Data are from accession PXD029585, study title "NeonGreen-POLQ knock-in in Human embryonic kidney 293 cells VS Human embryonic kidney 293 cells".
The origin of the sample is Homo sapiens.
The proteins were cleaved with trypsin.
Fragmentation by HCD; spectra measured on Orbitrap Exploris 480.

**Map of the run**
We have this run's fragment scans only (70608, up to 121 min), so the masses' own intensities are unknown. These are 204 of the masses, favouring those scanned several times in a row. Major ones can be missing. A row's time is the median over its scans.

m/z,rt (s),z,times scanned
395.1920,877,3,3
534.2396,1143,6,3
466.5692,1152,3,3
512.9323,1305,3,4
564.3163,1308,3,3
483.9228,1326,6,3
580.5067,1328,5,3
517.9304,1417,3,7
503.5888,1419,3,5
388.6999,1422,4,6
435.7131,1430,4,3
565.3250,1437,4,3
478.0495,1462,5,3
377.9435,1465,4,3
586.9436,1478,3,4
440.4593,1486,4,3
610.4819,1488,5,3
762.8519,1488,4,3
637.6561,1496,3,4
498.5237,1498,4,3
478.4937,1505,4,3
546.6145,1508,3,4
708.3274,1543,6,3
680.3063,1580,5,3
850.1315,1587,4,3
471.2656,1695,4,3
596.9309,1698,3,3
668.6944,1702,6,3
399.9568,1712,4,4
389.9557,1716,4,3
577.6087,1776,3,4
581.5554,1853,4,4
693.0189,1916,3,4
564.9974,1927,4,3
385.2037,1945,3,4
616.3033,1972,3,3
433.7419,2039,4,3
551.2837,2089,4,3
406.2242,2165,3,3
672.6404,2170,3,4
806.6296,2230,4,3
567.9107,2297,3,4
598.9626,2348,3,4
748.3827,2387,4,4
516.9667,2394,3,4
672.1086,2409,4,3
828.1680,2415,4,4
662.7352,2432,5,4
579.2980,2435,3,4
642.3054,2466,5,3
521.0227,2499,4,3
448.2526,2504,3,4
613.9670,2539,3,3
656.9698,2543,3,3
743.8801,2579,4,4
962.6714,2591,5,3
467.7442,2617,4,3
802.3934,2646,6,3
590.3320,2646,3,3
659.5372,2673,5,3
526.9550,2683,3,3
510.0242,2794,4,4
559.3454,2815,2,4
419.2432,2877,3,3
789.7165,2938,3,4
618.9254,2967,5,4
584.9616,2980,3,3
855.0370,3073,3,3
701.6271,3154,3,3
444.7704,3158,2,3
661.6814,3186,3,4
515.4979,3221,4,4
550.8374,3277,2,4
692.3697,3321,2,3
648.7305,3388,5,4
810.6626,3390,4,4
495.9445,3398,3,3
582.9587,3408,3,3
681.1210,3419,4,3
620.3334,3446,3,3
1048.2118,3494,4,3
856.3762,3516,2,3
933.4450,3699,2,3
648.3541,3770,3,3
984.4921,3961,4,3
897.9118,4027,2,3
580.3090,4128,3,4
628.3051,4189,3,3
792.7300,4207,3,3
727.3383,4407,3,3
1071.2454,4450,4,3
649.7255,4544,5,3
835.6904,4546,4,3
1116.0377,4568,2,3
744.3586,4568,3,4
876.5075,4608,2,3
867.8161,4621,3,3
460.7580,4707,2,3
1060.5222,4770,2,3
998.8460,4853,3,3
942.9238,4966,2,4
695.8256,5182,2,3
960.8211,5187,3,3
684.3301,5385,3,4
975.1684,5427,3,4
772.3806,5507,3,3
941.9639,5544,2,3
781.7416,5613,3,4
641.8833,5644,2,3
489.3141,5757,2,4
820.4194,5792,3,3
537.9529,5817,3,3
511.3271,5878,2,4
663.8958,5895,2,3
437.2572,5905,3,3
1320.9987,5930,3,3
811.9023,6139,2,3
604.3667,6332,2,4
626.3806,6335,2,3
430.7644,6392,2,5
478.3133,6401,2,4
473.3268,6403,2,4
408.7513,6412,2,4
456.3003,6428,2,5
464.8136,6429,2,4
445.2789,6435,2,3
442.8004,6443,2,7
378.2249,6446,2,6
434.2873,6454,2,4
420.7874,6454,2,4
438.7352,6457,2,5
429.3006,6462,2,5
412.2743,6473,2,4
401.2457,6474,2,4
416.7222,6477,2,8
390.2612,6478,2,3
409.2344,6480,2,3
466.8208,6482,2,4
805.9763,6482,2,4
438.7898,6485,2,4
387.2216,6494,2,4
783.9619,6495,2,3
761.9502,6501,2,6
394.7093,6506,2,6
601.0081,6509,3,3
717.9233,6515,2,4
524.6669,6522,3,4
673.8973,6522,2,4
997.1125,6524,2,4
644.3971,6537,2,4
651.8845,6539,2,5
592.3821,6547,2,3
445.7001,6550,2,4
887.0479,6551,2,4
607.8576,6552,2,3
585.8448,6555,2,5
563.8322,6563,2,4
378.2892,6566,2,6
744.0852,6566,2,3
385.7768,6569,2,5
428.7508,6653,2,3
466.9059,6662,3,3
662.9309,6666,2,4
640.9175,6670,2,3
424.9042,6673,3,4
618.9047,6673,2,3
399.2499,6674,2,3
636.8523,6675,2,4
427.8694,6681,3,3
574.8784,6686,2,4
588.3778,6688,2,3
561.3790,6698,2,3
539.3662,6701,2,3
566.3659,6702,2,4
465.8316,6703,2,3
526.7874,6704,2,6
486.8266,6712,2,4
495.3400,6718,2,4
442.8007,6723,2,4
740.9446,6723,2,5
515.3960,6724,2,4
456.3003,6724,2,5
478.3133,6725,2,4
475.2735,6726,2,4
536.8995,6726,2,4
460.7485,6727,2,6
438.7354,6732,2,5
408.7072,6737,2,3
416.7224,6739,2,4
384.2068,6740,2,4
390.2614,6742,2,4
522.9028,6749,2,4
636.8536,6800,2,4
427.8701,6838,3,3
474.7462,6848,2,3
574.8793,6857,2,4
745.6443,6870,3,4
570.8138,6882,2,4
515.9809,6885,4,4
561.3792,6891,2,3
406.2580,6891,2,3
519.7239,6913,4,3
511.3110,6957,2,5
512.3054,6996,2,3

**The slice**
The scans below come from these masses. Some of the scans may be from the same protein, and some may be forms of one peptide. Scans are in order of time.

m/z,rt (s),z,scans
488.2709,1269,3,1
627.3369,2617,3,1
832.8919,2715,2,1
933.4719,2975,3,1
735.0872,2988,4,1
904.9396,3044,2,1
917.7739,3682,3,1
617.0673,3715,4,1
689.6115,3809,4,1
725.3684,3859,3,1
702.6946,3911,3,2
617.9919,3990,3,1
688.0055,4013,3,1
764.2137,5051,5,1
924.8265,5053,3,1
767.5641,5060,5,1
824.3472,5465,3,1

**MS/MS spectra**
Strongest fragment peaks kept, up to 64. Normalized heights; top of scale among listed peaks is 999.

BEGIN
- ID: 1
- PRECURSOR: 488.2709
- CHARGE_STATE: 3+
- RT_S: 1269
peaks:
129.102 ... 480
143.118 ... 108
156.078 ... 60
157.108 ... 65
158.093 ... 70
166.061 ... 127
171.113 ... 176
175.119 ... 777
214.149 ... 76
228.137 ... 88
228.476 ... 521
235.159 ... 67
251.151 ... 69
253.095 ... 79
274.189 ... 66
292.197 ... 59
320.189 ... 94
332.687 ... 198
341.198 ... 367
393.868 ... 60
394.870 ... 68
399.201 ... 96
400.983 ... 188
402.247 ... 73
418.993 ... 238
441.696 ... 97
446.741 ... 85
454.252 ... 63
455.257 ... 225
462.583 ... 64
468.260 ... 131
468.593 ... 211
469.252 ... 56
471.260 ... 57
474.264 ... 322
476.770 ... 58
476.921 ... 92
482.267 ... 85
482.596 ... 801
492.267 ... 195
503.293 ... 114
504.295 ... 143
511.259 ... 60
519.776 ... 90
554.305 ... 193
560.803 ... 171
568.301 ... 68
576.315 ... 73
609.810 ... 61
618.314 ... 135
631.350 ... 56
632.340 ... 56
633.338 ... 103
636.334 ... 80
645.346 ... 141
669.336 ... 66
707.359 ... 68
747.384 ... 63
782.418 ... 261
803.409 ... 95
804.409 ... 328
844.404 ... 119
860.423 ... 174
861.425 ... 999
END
Putative peptide: RRRPDLDEIHR (confidence 0.99)
Assigned peaks: {"482.60": "p-NH3^3", "175.12": "y1", "341.20": "b5^2", "782.42": "y6", "455.26": "b7^2", "332.69": "b5-NH3^2", "554.31": "y4", "645.35": "y10-NH3^2", "519.78": "b8^2", "482.27": "p-H2O^3", "446.74": "b7-NH3^2", "636.33": "b10-NH3^2", "576.32": "b9^2", "158.09": "y1-NH3", "235.16": "b3^2", "669.34": "y5", "157.11": "b2^2", "511.26": "b8-NH3^2"}

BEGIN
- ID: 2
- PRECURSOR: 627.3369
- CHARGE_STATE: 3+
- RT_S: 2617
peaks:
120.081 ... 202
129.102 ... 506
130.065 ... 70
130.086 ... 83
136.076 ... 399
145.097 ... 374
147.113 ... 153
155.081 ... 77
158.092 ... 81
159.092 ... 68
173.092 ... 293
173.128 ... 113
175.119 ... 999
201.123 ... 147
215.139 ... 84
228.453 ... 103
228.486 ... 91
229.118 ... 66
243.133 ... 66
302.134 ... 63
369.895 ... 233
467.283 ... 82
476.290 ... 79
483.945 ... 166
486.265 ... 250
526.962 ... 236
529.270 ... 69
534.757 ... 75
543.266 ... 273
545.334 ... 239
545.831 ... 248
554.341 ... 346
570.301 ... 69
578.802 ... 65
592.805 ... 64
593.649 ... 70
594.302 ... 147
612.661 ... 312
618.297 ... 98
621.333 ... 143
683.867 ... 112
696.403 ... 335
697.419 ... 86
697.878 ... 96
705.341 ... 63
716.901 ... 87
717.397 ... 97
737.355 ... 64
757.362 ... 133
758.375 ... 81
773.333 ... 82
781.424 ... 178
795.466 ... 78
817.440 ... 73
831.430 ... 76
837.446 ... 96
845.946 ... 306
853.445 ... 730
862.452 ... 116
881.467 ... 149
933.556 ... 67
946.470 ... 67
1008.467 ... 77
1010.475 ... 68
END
Putative peptide: TAEENLDRRVPIPVDR (confidence 0.99)
Assigned peaks: {"175.12": "y1", "853.45": "b15^2", "145.10": "a2", "554.34": "y9^2", "696.40": "y6", "845.95": "y14-NH3^2", "173.09": "b2", "543.27": "b9^2", "486.27": "y4", "545.83": "y9-NH3^2", "545.33": "y9-H2O^2", "526.96": "y13^3", "781.42": "y13-NH3^2", "881.47": "y15-NH3^2", "201.12": "internal LD-CO", "621.33": "p-H2O^3", "717.40": "y12-NH3^2 M+1", "697.88": "b12^2", "716.90": "y12-NH3^2", "773.33": "b7", "467.28": "y8-H2O^2", "158.09": "y1-NH3", "476.29": "y8^2", "795.47": "y7", "155.08": "b2-H2O", "534.76": "b9-NH3^2", "933.56": "y8-H2O", "229.12": "internal LD", "592.81": "b10^2", "302.13": "b3"}

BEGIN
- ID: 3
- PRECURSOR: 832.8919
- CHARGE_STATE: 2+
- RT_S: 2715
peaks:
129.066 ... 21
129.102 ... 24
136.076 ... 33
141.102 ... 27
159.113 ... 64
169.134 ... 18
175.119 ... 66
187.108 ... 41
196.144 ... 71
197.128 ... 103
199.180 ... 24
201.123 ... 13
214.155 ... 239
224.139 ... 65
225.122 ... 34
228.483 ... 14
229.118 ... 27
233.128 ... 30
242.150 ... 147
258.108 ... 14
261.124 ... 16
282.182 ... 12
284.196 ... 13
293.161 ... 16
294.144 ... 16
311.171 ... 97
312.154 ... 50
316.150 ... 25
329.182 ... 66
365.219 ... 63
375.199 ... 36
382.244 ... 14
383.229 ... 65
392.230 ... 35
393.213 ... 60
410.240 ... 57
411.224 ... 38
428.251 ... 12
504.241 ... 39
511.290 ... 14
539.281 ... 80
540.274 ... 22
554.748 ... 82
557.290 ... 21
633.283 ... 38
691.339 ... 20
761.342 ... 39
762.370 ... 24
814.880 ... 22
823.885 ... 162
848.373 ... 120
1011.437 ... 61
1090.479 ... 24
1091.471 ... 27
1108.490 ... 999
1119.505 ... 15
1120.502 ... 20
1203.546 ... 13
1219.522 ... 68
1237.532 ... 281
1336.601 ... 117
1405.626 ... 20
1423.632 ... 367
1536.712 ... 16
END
Putative peptide: QLSVEPYSQEEAER (confidence 0.99)
Assigned peaks: {"1108.49": "y9", "1423.63": "y12", "1237.53": "y10", "214.16": "a2", "823.89": "p-H2O^2", "242.15": "b2", "848.37": "y7", "1336.60": "y11", "311.17": "b3-H2O", "554.75": "y9^2", "539.28": "b5-H2O", "1219.52": "y10-H2O", "175.12": "y1", "329.18": "b3", "224.14": "b2-H2O", "159.11": "internal SV-CO", "1011.44": "y8", "410.24": "b4-H2O", "312.15": "b3-NH3", "187.11": "internal SV", "761.34": "y6", "504.24": "y4", "411.22": "b4-NH3", "633.28": "y5", "375.20": "y3", "225.12": "b2-NH3", "136.08": "immonium Y", "233.13": "internal PY-CO", "1091.47": "y9-NH3", "229.12": "internal VE", "316.15": "internal SVE", "1090.48": "y9-H2O", "557.29": "b5", "1405.63": "y12-H2O", "1536.71": "y13", "261.12": "internal PY", "258.11": "internal QE", "201.12": "internal LS", "428.25": "b4"}
Looks chimeric with: LIGLM(ox)NNEAAQESTR (2+), giving b3 284.20, y6 691.34, y7 762.37, y10 1119.51

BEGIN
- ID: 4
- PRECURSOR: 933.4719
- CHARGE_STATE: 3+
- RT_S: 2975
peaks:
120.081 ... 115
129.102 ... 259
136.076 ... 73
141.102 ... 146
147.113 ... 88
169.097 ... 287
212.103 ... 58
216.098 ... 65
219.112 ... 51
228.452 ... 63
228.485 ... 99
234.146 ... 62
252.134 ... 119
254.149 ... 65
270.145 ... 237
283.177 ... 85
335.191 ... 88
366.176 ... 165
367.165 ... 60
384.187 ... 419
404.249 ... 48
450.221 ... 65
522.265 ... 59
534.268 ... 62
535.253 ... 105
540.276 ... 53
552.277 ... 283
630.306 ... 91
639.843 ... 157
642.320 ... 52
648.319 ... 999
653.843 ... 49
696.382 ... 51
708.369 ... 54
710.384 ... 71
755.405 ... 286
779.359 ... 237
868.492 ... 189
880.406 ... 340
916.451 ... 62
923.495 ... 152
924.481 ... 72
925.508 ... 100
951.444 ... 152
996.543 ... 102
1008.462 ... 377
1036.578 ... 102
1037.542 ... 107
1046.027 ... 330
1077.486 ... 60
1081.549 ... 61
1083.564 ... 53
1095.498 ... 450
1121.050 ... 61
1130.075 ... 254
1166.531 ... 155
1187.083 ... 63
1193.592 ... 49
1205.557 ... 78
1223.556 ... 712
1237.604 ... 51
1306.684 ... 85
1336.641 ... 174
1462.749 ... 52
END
Putative peptide: GVPATNPAPGKGTGSGLIGASGATMPTDTSK (confidence 0.99)
Assigned peaks: {"648.32": "y6", "1223.56": "y13", "1095.50": "y11", "384.19": "internal PATN", "1008.46": "y10", "880.41": "y8", "1046.03": "y23^2", "169.10": "internal PA", "552.28": "internal PATNPA", "129.10": "a2", "1130.08": "y25^2", "270.15": "internal PAT", "779.36": "y7", "1336.64": "y14", "1166.53": "y12", "951.44": "y9", "141.10": "internal PA-CO", "252.13": "internal PAT-H2O", "630.31": "y6-H2O", "147.11": "y1", "335.19": "y3", "283.18": "internal PGK", "1205.56": "y13-H2O", "924.48": "b22^2", "450.22": "y4", "216.10": "internal TN", "254.15": "b3", "1187.08": "y26^2", "234.15": "y2", "1121.05": "y25-H2O^2", "1081.55": "y24^2", "1077.49": "y11-H2O", "522.27": "b6-H2O", "212.10": "internal NP", "708.37": "b8", "540.28": "b6", "1462.75": "b17", "1237.60": "y27^2"}

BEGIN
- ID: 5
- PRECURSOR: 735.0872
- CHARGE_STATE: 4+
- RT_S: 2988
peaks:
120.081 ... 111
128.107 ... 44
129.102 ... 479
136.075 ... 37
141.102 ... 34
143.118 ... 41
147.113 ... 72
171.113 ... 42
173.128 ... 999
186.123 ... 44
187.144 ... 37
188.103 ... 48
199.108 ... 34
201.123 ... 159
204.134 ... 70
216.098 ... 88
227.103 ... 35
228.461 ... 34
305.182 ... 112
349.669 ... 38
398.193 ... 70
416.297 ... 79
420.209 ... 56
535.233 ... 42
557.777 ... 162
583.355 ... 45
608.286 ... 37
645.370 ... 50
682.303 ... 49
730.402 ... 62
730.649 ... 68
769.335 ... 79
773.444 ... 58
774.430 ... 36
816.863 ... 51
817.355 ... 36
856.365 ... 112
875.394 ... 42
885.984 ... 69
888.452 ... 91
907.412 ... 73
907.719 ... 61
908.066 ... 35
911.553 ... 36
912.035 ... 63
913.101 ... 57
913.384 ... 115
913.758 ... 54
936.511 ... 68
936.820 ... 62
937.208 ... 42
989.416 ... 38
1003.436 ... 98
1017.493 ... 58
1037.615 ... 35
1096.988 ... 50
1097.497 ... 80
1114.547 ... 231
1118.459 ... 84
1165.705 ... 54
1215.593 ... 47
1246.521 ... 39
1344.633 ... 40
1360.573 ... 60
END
Putative peptide: SINTDTLSKETDSGKNQDFSSFDDTGK (confidence 0.99)
Assigned peaks: {"173.13": "a2", "129.10": "y1-H2O", "201.12": "b2", "856.37": "y8", "305.18": "y3", "120.08": "immonium F", "1003.44": "y9", "216.10": "internal NT", "1118.46": "y10", "1097.50": "y20^2 M+1", "769.34": "y7", "147.11": "y1", "204.13": "y2", "1360.57": "y12", "420.21": "y4", "816.86": "y15^2", "1096.99": "y20^2", "682.30": "y6", "188.10": "internal NT-CO", "186.12": "y2-H2O", "535.23": "y5", "1246.52": "y11", "989.42": "y18^2"}

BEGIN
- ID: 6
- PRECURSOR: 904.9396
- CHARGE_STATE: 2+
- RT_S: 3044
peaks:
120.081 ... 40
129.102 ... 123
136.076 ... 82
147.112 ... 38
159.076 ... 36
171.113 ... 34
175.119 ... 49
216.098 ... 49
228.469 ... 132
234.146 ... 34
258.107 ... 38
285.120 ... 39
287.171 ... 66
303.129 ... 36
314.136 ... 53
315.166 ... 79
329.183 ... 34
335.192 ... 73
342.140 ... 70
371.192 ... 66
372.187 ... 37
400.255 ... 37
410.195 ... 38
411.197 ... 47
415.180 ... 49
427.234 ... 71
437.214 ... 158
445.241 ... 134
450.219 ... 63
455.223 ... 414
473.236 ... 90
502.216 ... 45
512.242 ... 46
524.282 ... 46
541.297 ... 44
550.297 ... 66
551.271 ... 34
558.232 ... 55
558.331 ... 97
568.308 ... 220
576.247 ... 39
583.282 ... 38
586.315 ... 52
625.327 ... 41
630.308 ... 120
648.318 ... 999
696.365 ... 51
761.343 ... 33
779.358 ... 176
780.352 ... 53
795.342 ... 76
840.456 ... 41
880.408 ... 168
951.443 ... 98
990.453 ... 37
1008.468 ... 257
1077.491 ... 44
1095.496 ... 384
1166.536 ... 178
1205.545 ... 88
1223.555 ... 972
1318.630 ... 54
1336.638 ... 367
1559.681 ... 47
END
Compared with scan 4, the neutral mass is about 989.53 Da lighter. Shared peaks include scan 4's y7, y8, y9, y10, y11, y12, y13 and y14.
Putative peptide: GTGSGLIGASGATMPTDTSK (confidence 0.99)
Assigned peaks: {"648.32": "y6", "1223.56": "y13", "455.22": "b6-H2O", "1095.50": "y11", "1336.64": "y14", "1008.47": "y10", "568.31": "b7-H2O", "1166.54": "y12", "779.36": "y7", "880.41": "y8", "445.24": "a6", "129.10": "y1-H2O", "630.31": "y6-H2O", "951.44": "y9", "473.24": "b6", "1205.55": "y13-H2O", "315.17": "internal GSGL", "335.19": "y3", "342.14": "b5-H2O", "450.22": "y4", "1318.63": "y14-H2O", "314.14": "internal PTD", "586.32": "b7", "696.37": "b9-H2O", "216.10": "b3", "415.18": "internal PTDT", "502.22": "internal PTDTS", "1077.49": "y11-H2O", "625.33": "b8-H2O", "285.12": "b4-H2O", "147.11": "y1", "990.45": "y10-H2O", "303.13": "b4", "159.08": "b2", "551.27": "y5", "234.15": "y2", "329.18": "internal IGAS", "171.11": "internal GL", "761.34": "y7-H2O"}

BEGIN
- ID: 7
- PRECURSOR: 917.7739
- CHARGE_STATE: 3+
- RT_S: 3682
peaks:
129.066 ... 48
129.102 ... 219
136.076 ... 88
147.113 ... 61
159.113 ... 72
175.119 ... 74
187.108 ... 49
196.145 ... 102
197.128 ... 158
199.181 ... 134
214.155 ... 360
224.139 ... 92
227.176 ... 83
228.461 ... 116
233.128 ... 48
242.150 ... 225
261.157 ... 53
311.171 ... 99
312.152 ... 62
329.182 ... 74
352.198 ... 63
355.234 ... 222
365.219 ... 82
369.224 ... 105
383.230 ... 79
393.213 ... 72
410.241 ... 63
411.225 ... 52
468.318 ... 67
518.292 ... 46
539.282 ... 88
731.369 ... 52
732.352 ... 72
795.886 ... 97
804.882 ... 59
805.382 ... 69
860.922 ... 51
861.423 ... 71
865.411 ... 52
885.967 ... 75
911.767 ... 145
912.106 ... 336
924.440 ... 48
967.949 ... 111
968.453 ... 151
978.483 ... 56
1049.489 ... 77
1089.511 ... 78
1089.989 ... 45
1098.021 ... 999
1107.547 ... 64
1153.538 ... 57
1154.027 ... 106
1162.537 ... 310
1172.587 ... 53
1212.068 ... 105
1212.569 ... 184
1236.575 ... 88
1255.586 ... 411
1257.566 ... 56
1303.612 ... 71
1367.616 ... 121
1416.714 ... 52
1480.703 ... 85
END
Against scan 3, this peptide measures about 1086.53 Da heavier. The peaks in common include scan 3's b2, b3 and y1. Moved by the same mass, divided by the ion's charge: scan 3's y9^2 to 1098.02 (y20^2 here).
Putative peptide: QLSVEPYSQEEAERAAGMGSYVPPR (confidence 0.90)
Assigned peaks: {"1098.02": "y20^2", "1255.59": "y23^2", "214.16": "a2", "912.11": "p-NH3^3", "1162.54": "y21^2", "242.15": "b2", "1212.57": "y22^2 M+1", "197.13": "internal VP", "968.45": "y18^2 M+1", "911.77": "p-H2O^3", "967.95": "y18^2", "1154.03": "y21-NH3^2", "369.22": "y3", "1212.07": "y22^2", "311.17": "b3-H2O", "795.89": "y15^2", "224.14": "b2-H2O", "136.08": "immonium Y", "539.28": "b5-H2O", "1089.51": "y20-NH3^2", "1049.49": "y19^2", "329.18": "b3", "175.12": "y1", "159.11": "internal SV-CO", "1303.61": "y24-NH3^2", "410.24": "b4-H2O", "352.20": "y3-NH3", "312.15": "b3-NH3", "1153.54": "y21-H2O^2", "411.23": "b4-NH3", "731.37": "y14^2", "187.11": "internal SV", "129.07": "internal AG", "924.44": "y17^2"}

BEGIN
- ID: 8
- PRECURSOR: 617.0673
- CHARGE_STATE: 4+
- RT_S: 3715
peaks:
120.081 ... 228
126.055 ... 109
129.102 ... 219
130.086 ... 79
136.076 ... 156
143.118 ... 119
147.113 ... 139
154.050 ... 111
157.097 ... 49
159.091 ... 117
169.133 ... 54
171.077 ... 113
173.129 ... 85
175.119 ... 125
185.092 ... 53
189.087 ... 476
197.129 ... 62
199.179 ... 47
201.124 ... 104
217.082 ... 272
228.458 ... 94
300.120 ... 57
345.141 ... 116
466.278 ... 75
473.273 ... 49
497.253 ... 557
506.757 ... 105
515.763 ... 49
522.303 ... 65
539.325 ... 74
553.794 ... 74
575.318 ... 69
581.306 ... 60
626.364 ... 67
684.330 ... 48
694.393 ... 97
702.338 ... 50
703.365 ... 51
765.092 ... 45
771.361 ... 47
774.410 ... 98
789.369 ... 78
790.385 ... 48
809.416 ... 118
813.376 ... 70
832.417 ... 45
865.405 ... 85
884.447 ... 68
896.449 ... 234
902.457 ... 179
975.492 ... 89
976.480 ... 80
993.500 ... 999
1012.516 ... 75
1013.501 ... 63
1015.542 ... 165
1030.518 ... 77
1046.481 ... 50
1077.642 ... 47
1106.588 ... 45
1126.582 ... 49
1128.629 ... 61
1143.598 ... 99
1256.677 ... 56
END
Putative peptide: SEQLTDRSEISLLPSDIDRYK (confidence 0.99)
Assigned peaks: {"993.50": "y8", "497.25": "y8^2", "189.09": "a2", "217.08": "b2", "896.45": "y7", "129.10": "y1-H2O", "136.08": "immonium Y", "147.11": "y1", "809.42": "y6", "345.14": "b3", "201.12": "internal IS", "694.39": "y5", "975.49": "y8-H2O", "173.13": "internal IS-CO", "976.48": "y8-NH3", "130.09": "y1-NH3", "466.28": "y3", "553.79": "y9^2", "813.38": "b7-NH3", "581.31": "y4", "300.12": "internal PSD", "185.09": "internal PS", "1046.48": "b9", "157.10": "internal PS-CO", "684.33": "internal PSDIDR", "1106.59": "y9"}

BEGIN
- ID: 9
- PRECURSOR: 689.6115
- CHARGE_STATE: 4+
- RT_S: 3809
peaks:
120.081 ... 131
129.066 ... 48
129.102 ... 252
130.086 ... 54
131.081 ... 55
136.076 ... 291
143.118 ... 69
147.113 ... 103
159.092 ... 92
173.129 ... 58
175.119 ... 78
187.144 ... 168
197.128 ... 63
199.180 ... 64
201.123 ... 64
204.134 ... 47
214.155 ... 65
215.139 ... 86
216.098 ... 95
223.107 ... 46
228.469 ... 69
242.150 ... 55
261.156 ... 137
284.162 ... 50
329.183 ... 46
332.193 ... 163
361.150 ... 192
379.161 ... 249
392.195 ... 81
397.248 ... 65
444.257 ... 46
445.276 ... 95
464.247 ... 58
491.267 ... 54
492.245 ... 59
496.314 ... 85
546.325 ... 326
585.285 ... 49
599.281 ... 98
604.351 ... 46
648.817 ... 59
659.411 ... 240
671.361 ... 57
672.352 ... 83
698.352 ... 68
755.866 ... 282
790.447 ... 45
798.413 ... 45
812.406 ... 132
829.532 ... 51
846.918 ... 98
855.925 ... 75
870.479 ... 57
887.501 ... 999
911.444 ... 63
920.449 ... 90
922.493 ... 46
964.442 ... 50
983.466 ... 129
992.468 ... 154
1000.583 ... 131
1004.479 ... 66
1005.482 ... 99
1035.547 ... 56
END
Putative peptide: SADTQSISRNHVVDISESGLITIAGGK (confidence 0.99)
Assigned peaks: {"546.33": "y6", "755.87": "b14^2", "129.10": "y1-H2O", "659.41": "y7", "332.19": "y4", "992.47": "b19^2", "261.16": "y3", "812.41": "b15^2", "983.47": "b19-H2O^2", "147.11": "y1", "599.28": "b11^2", "846.92": "b16-H2O^2", "445.28": "y5", "920.45": "b17^2", "672.35": "y14-NH3^2", "855.93": "b16^2", "698.35": "b13^2", "911.44": "b17-H2O^2", "648.82": "b12^2", "242.15": "internal IAG", "131.08": "y3^2", "130.09": "y1-NH3", "204.13": "y2", "329.18": "internal QSI", "444.26": "internal SISR"}
Looks chimeric with: YSQIPSVLVMNK (2+), giving b3 379.16, y3 392.20, y4 491.27, b4 492.25, y5 604.35, y7 790.45, y8 887.50, y9 1000.58

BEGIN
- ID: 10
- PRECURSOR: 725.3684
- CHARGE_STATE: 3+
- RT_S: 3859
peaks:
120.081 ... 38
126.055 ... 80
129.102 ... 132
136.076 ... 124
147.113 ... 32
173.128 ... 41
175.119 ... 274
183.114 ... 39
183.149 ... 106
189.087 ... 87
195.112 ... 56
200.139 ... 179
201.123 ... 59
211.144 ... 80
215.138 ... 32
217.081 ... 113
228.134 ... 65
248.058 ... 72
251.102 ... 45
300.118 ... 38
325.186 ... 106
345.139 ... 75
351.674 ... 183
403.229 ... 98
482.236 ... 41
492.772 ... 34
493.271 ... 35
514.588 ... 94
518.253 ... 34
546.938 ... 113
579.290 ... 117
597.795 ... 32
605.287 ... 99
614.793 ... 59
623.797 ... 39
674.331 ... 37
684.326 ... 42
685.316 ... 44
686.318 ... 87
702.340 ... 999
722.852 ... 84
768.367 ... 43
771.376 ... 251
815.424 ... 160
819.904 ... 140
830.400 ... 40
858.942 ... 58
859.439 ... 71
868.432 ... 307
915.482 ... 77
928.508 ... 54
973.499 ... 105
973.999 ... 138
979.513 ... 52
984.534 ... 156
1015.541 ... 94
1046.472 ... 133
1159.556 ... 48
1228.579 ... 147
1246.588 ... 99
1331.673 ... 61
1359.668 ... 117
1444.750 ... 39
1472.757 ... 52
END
Compared with scan 8, this peptide measures about 291.16 Da lighter. The peaks in common include scan 8's b2, b3 and b9. Shifted by that mass: that scan's y3 to 175.12 (y1 here), y5 to 403.23 (y3 here), y6 to 518.25 (y4 here), y7 to 605.29 (y5 here), y8 to 702.34 (y6 here).
Putative peptide: SEQLTDRSEISLLPSDIDR (confidence 0.99)
Assigned peaks: {"702.34": "y6", "175.12": "y1", "351.67": "y6^2", "815.42": "y7", "1228.58": "b11-H2O", "1046.47": "b9", "1359.67": "b12", "217.08": "b2", "183.15": "internal LP-CO", "1246.59": "b11", "605.29": "y5", "403.23": "y3", "1015.54": "y9", "189.09": "a2", "211.14": "internal LP", "915.48": "y16^2", "345.14": "b3", "859.44": "y15^2 M+1", "1331.67": "a12", "201.12": "internal IS", "614.79": "b11-H2O^2", "858.94": "y15^2", "928.51": "y8", "979.51": "y17^2", "1472.76": "b13", "1159.56": "b10", "685.32": "y6-NH3", "684.33": "y6-H2O", "173.13": "internal IS-CO", "830.40": "b7", "623.80": "b11^2", "183.11": "internal IS-H2O", "300.12": "internal PSD", "518.25": "y4", "215.14": "internal LT"}

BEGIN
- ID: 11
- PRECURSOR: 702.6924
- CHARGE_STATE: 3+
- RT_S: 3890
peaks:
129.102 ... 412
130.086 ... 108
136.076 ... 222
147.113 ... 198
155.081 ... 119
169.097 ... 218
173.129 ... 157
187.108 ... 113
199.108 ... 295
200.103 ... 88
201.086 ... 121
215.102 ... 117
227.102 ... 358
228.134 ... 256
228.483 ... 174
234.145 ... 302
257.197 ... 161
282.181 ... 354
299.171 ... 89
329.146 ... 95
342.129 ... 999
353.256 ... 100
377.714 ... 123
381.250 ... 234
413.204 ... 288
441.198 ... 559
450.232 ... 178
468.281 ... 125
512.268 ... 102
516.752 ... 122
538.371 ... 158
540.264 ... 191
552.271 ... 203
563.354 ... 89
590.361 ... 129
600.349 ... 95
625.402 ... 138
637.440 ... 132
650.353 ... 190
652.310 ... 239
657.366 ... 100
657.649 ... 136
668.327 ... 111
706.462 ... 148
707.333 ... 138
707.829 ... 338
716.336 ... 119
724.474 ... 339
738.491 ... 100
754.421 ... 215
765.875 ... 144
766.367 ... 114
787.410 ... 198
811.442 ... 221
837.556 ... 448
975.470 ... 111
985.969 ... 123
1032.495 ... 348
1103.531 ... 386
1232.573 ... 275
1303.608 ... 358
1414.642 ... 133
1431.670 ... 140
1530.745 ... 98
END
Putative peptide: AGNLTNAYVYEVGPGPGGITR (confidence 0.60)
Assigned peaks: {"136.08": "immonium Y", "811.44": "y9", "754.42": "y8", "377.71": "y8^2", "657.37": "y7", "600.35": "y6"}
Looks chimeric with: KKPALVSIPEDVVQAEAGGMHTVCLSK (4+), giving y1 147.11, y2 234.15, b2 257.20, b5 538.37, b6 637.44, y6 650.35, b7 724.47, y7 787.41, b8 837.56, y9 975.47, y10 1032.50, y11 1103.53, y12 1232.57, y13 1303.61, y14 1431.67, y15 1530.75

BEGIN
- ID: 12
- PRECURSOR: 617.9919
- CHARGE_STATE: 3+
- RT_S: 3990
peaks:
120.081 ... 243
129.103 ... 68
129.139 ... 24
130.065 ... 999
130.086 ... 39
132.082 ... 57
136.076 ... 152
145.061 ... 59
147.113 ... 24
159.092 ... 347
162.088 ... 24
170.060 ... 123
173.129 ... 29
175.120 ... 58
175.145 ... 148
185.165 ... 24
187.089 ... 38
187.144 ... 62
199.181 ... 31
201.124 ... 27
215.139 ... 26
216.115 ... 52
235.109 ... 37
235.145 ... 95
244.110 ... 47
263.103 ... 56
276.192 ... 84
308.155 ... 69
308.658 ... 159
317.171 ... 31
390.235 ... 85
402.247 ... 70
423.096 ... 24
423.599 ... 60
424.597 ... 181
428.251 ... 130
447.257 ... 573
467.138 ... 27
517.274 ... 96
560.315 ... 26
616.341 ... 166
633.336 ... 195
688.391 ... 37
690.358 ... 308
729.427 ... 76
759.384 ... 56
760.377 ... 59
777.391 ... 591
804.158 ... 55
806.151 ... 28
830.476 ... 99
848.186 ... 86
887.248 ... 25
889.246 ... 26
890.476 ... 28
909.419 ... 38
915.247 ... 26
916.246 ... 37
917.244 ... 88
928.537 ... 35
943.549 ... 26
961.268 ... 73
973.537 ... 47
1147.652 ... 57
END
Putative peptide: FDADQKGFITIVDVQR (confidence 0.99)
Assigned peaks: {"120.08": "immonium F", "616.34": "y5", "830.48": "y7", "517.27": "y4", "729.43": "y6", "402.25": "y3", "175.12": "y1", "1147.65": "y10", "263.10": "b2", "909.42": "b8", "235.11": "a2", "943.55": "y8"}

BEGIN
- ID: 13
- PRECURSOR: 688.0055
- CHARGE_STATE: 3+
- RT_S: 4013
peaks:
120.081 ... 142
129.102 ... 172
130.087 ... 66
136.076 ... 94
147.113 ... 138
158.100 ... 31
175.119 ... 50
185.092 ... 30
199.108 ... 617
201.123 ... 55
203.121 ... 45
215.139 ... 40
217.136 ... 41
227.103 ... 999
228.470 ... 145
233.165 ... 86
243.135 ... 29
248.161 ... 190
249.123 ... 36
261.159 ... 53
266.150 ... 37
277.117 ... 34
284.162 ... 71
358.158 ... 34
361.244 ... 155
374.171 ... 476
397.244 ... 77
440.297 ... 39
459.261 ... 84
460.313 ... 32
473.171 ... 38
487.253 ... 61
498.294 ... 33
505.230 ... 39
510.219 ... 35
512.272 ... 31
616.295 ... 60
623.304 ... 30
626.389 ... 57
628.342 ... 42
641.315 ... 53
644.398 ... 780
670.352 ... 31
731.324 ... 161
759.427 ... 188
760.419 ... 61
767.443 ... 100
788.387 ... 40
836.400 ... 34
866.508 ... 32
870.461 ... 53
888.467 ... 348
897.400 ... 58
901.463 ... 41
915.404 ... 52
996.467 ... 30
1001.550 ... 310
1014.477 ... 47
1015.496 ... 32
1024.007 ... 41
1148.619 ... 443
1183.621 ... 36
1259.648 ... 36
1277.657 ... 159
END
Putative peptide: RLAVPTEVSTEVPEMDTST (confidence 0.60)
Assigned peaks: {"767.44": "b7", "440.30": "b4", "1183.62": "b11", "866.51": "b8"}
Looks chimeric with: PEFLEDPSVLTK (2+), giving y1 147.11, b2 227.10, y2 248.16, y3 361.24, b3 374.17, y4 460.31, b4 487.25, b5 616.30, y6 644.40, b6 731.32, y7 759.43, y8 888.47, b8 915.40, y9 1001.55, b9 1014.48, y10 1148.62, y11 1277.66

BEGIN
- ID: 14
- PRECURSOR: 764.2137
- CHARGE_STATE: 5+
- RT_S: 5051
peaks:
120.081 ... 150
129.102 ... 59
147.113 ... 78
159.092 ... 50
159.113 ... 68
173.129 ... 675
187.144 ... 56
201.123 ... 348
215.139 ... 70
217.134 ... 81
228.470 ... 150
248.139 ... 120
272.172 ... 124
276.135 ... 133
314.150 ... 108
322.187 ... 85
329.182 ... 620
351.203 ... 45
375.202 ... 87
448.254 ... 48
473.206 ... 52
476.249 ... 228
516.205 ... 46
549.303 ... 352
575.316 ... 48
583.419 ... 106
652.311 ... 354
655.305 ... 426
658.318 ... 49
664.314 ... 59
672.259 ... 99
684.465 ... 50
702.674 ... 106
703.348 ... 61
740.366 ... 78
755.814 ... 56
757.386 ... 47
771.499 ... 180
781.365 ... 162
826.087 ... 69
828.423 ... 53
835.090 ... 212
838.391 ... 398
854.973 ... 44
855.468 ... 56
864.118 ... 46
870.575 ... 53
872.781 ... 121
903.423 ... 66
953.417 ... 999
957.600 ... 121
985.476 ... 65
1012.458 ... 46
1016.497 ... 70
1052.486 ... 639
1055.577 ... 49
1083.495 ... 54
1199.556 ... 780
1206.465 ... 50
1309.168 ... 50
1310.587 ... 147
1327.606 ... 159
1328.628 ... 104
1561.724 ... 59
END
Putative peptide: AFSESLKRPWEDDPPNVHIIGNLPFSVSTPLIIK (confidence 0.90)
Assigned peaks: {"835.09": "b22^3", "771.50": "y7", "781.37": "b13^2", "120.08": "immonium F", "957.60": "y9", "872.78": "b23^3", "702.67": "b18^3", "583.42": "y5", "740.37": "b19^3", "147.11": "y1", "129.10": "y1-H2O", "1561.72": "b13", "187.14": "y3^2", "870.58": "y8", "684.47": "y6", "159.09": "immonium W"}
Looks chimeric with: SIQFVDWCPTGFK (2+), giving b2 201.12, b3 329.18, y3 351.20, b4 476.25, y5 549.30, b5 575.32, y6 652.31, y7 838.39, y8 953.42, y9 1052.49, y10 1199.56

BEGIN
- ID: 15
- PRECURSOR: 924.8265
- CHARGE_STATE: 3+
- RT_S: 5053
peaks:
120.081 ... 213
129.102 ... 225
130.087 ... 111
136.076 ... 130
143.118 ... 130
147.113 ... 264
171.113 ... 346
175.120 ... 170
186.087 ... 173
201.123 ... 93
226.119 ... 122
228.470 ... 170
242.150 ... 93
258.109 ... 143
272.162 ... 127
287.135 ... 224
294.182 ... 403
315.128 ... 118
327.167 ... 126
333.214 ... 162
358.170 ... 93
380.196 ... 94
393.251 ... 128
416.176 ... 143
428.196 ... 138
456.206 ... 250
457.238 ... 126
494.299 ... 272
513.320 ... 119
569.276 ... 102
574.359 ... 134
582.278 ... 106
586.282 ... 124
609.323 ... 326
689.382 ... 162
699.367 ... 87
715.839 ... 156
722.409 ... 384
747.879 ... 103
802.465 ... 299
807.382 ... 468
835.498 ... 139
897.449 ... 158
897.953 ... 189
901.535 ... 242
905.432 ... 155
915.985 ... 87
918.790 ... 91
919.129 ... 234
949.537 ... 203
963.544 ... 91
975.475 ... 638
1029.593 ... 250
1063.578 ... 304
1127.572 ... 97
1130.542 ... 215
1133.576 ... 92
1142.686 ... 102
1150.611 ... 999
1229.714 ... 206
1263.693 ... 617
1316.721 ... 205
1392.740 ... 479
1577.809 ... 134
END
Putative peptide: VPAGCPGPQPAPTQELSLQVLDLQSVK (confidence 0.99)
Assigned peaks: {"975.48": "b11", "807.38": "b9", "802.47": "y7", "147.11": "y1", "456.21": "internal PTQE", "1029.59": "y9", "901.54": "y8", "129.10": "y1-H2O", "1229.71": "y11", "333.21": "y3", "689.38": "y6", "428.20": "b5", "574.36": "y5", "327.17": "internal PTQ", "226.12": "internal PAG", "130.09": "y1-NH3", "582.28": "b7", "1142.69": "y10", "380.20": "internal PGPQ"}

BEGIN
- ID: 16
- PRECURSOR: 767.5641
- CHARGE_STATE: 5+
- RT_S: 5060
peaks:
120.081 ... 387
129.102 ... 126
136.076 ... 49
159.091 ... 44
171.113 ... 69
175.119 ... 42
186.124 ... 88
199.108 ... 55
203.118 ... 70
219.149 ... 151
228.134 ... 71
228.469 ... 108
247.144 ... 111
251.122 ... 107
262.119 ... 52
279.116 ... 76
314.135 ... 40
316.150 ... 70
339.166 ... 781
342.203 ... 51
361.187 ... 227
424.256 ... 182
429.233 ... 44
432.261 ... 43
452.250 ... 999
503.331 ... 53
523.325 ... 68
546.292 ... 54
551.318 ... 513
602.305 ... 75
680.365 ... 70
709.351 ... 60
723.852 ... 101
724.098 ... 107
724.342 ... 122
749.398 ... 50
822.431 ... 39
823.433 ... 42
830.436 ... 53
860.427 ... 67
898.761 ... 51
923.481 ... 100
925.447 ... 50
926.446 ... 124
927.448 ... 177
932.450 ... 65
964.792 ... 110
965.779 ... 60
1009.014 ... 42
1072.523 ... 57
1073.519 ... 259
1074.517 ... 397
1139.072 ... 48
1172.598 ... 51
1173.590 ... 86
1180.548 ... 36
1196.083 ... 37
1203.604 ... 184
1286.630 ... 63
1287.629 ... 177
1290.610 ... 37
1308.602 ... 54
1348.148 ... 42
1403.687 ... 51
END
Putative peptide: FMVQSMFAPTDTSDMEAVWKEAKPEDLMDSKLR (confidence 0.90)
Assigned peaks: {"120.08": "immonium F", "1203.60": "y10", "964.79": "y25^3", "251.12": "a2", "923.48": "y15^2", "279.12": "b2", "602.31": "y10^2", "860.43": "y22^3", "932.45": "y24^3", "503.33": "y4", "830.44": "y14^2", "898.76": "y23^3", "749.40": "y6", "159.09": "immonium W", "175.12": "y1", "1196.08": "y20^2"}
Looks chimeric with: VFNVFCLYGNVEK (2+), giving b2 247.14, b3 361.19, y5 546.29, y6 709.35, y7 822.43, y8 925.45

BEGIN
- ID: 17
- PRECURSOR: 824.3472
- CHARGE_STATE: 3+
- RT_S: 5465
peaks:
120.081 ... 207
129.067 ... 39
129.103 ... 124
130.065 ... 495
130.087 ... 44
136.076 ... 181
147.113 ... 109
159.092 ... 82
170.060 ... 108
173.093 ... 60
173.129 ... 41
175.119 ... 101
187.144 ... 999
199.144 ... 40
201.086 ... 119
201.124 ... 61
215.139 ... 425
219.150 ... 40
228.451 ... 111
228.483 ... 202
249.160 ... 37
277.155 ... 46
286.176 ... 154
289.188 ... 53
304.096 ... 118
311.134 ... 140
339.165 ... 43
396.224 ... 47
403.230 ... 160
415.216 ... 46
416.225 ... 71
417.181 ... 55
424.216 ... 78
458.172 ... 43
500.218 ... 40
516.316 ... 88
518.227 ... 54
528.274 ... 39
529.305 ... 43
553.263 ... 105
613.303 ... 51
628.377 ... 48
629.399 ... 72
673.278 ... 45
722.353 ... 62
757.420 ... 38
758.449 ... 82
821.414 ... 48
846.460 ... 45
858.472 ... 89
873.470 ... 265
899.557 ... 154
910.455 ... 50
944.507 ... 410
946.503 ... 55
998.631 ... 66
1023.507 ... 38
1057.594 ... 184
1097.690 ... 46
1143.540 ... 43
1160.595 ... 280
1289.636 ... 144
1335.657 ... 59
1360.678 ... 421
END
Putative peptide: no confident match
Some peaks fit a peptide that may have been co-isolated: GGGTALAIVTSGELDSSVTEVLGSPR (3+), giving y1 175.12, y4 416.23, b7 528.27, y6 628.38, y7 757.42, y8 858.47

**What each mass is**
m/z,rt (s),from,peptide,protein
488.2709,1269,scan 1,RRRPDLDEIHR,ZNF593
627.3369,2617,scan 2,TAEENLDRRVPIPVDR,GPD2
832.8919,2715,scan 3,QLSVEPYSQEEAER,ZNF593
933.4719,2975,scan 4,GVPATNPAPGKGTGSGLIGASGATMPTDTSK,CBX2
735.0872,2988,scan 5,SINTDTLSKETDSGKNQDFSSFDDTGK,NEDD1
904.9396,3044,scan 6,GTGSGLIGASGATMPTDTSK,CBX2
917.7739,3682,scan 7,QLSVEPYSQEEAERAAGMGSYVPPR,ZNF593
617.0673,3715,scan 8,SEQLTDRSEISLLPSDIDRYK,GPD2
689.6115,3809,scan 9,SADTQSISRNHVVDISESGLITIAGGK,GPD2
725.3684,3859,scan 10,SEQLTDRSEISLLPSDIDR,GPD2
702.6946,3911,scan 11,AGNLTNAYVYEVGPGPGGITR (uncertain),"TFB1M, if the peptide is right"
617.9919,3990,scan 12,FDADQKGFITIVDVQR,GPD2
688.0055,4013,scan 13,RLAVPTEVSTEVPEMDTST (uncertain),"ZNF593, if the peptide is right"
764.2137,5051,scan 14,AFSESLKRPWEDDPPNVHIIGNLPFSVSTPLIIK,TFB1M
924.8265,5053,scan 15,VPAGCPGPQPAPTQELSLQVLDLQSVK,CBX2
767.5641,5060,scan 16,FMVQSMFAPTDTSDMEAVWKEAKPEDLMDSKLR,VAPB
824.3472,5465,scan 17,not assigned,-

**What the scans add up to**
- Scans 1, 3 and 7: 3 peptides of Zinc finger protein 593 (ZNF593, O00488). These scans cover residues 23-33 and 91-115 of its 134 residues. Scan 13 may belong here too.
- Scans 2, 8, 9, 10 and 12: 5 peptides of Glycerol-3-phosphate dehydrogenase, mitochondrial (GPD2, P43304). These scans cover residues 410-436, 609-629, 635-650 and 707-722 of its 727 residues.
- Scans 4, 6 and 15: 3 peptides of Chromobox protein homolog 2 (CBX2, Q14781). These scans cover residues 336-362 and 380-410 of its 532 residues.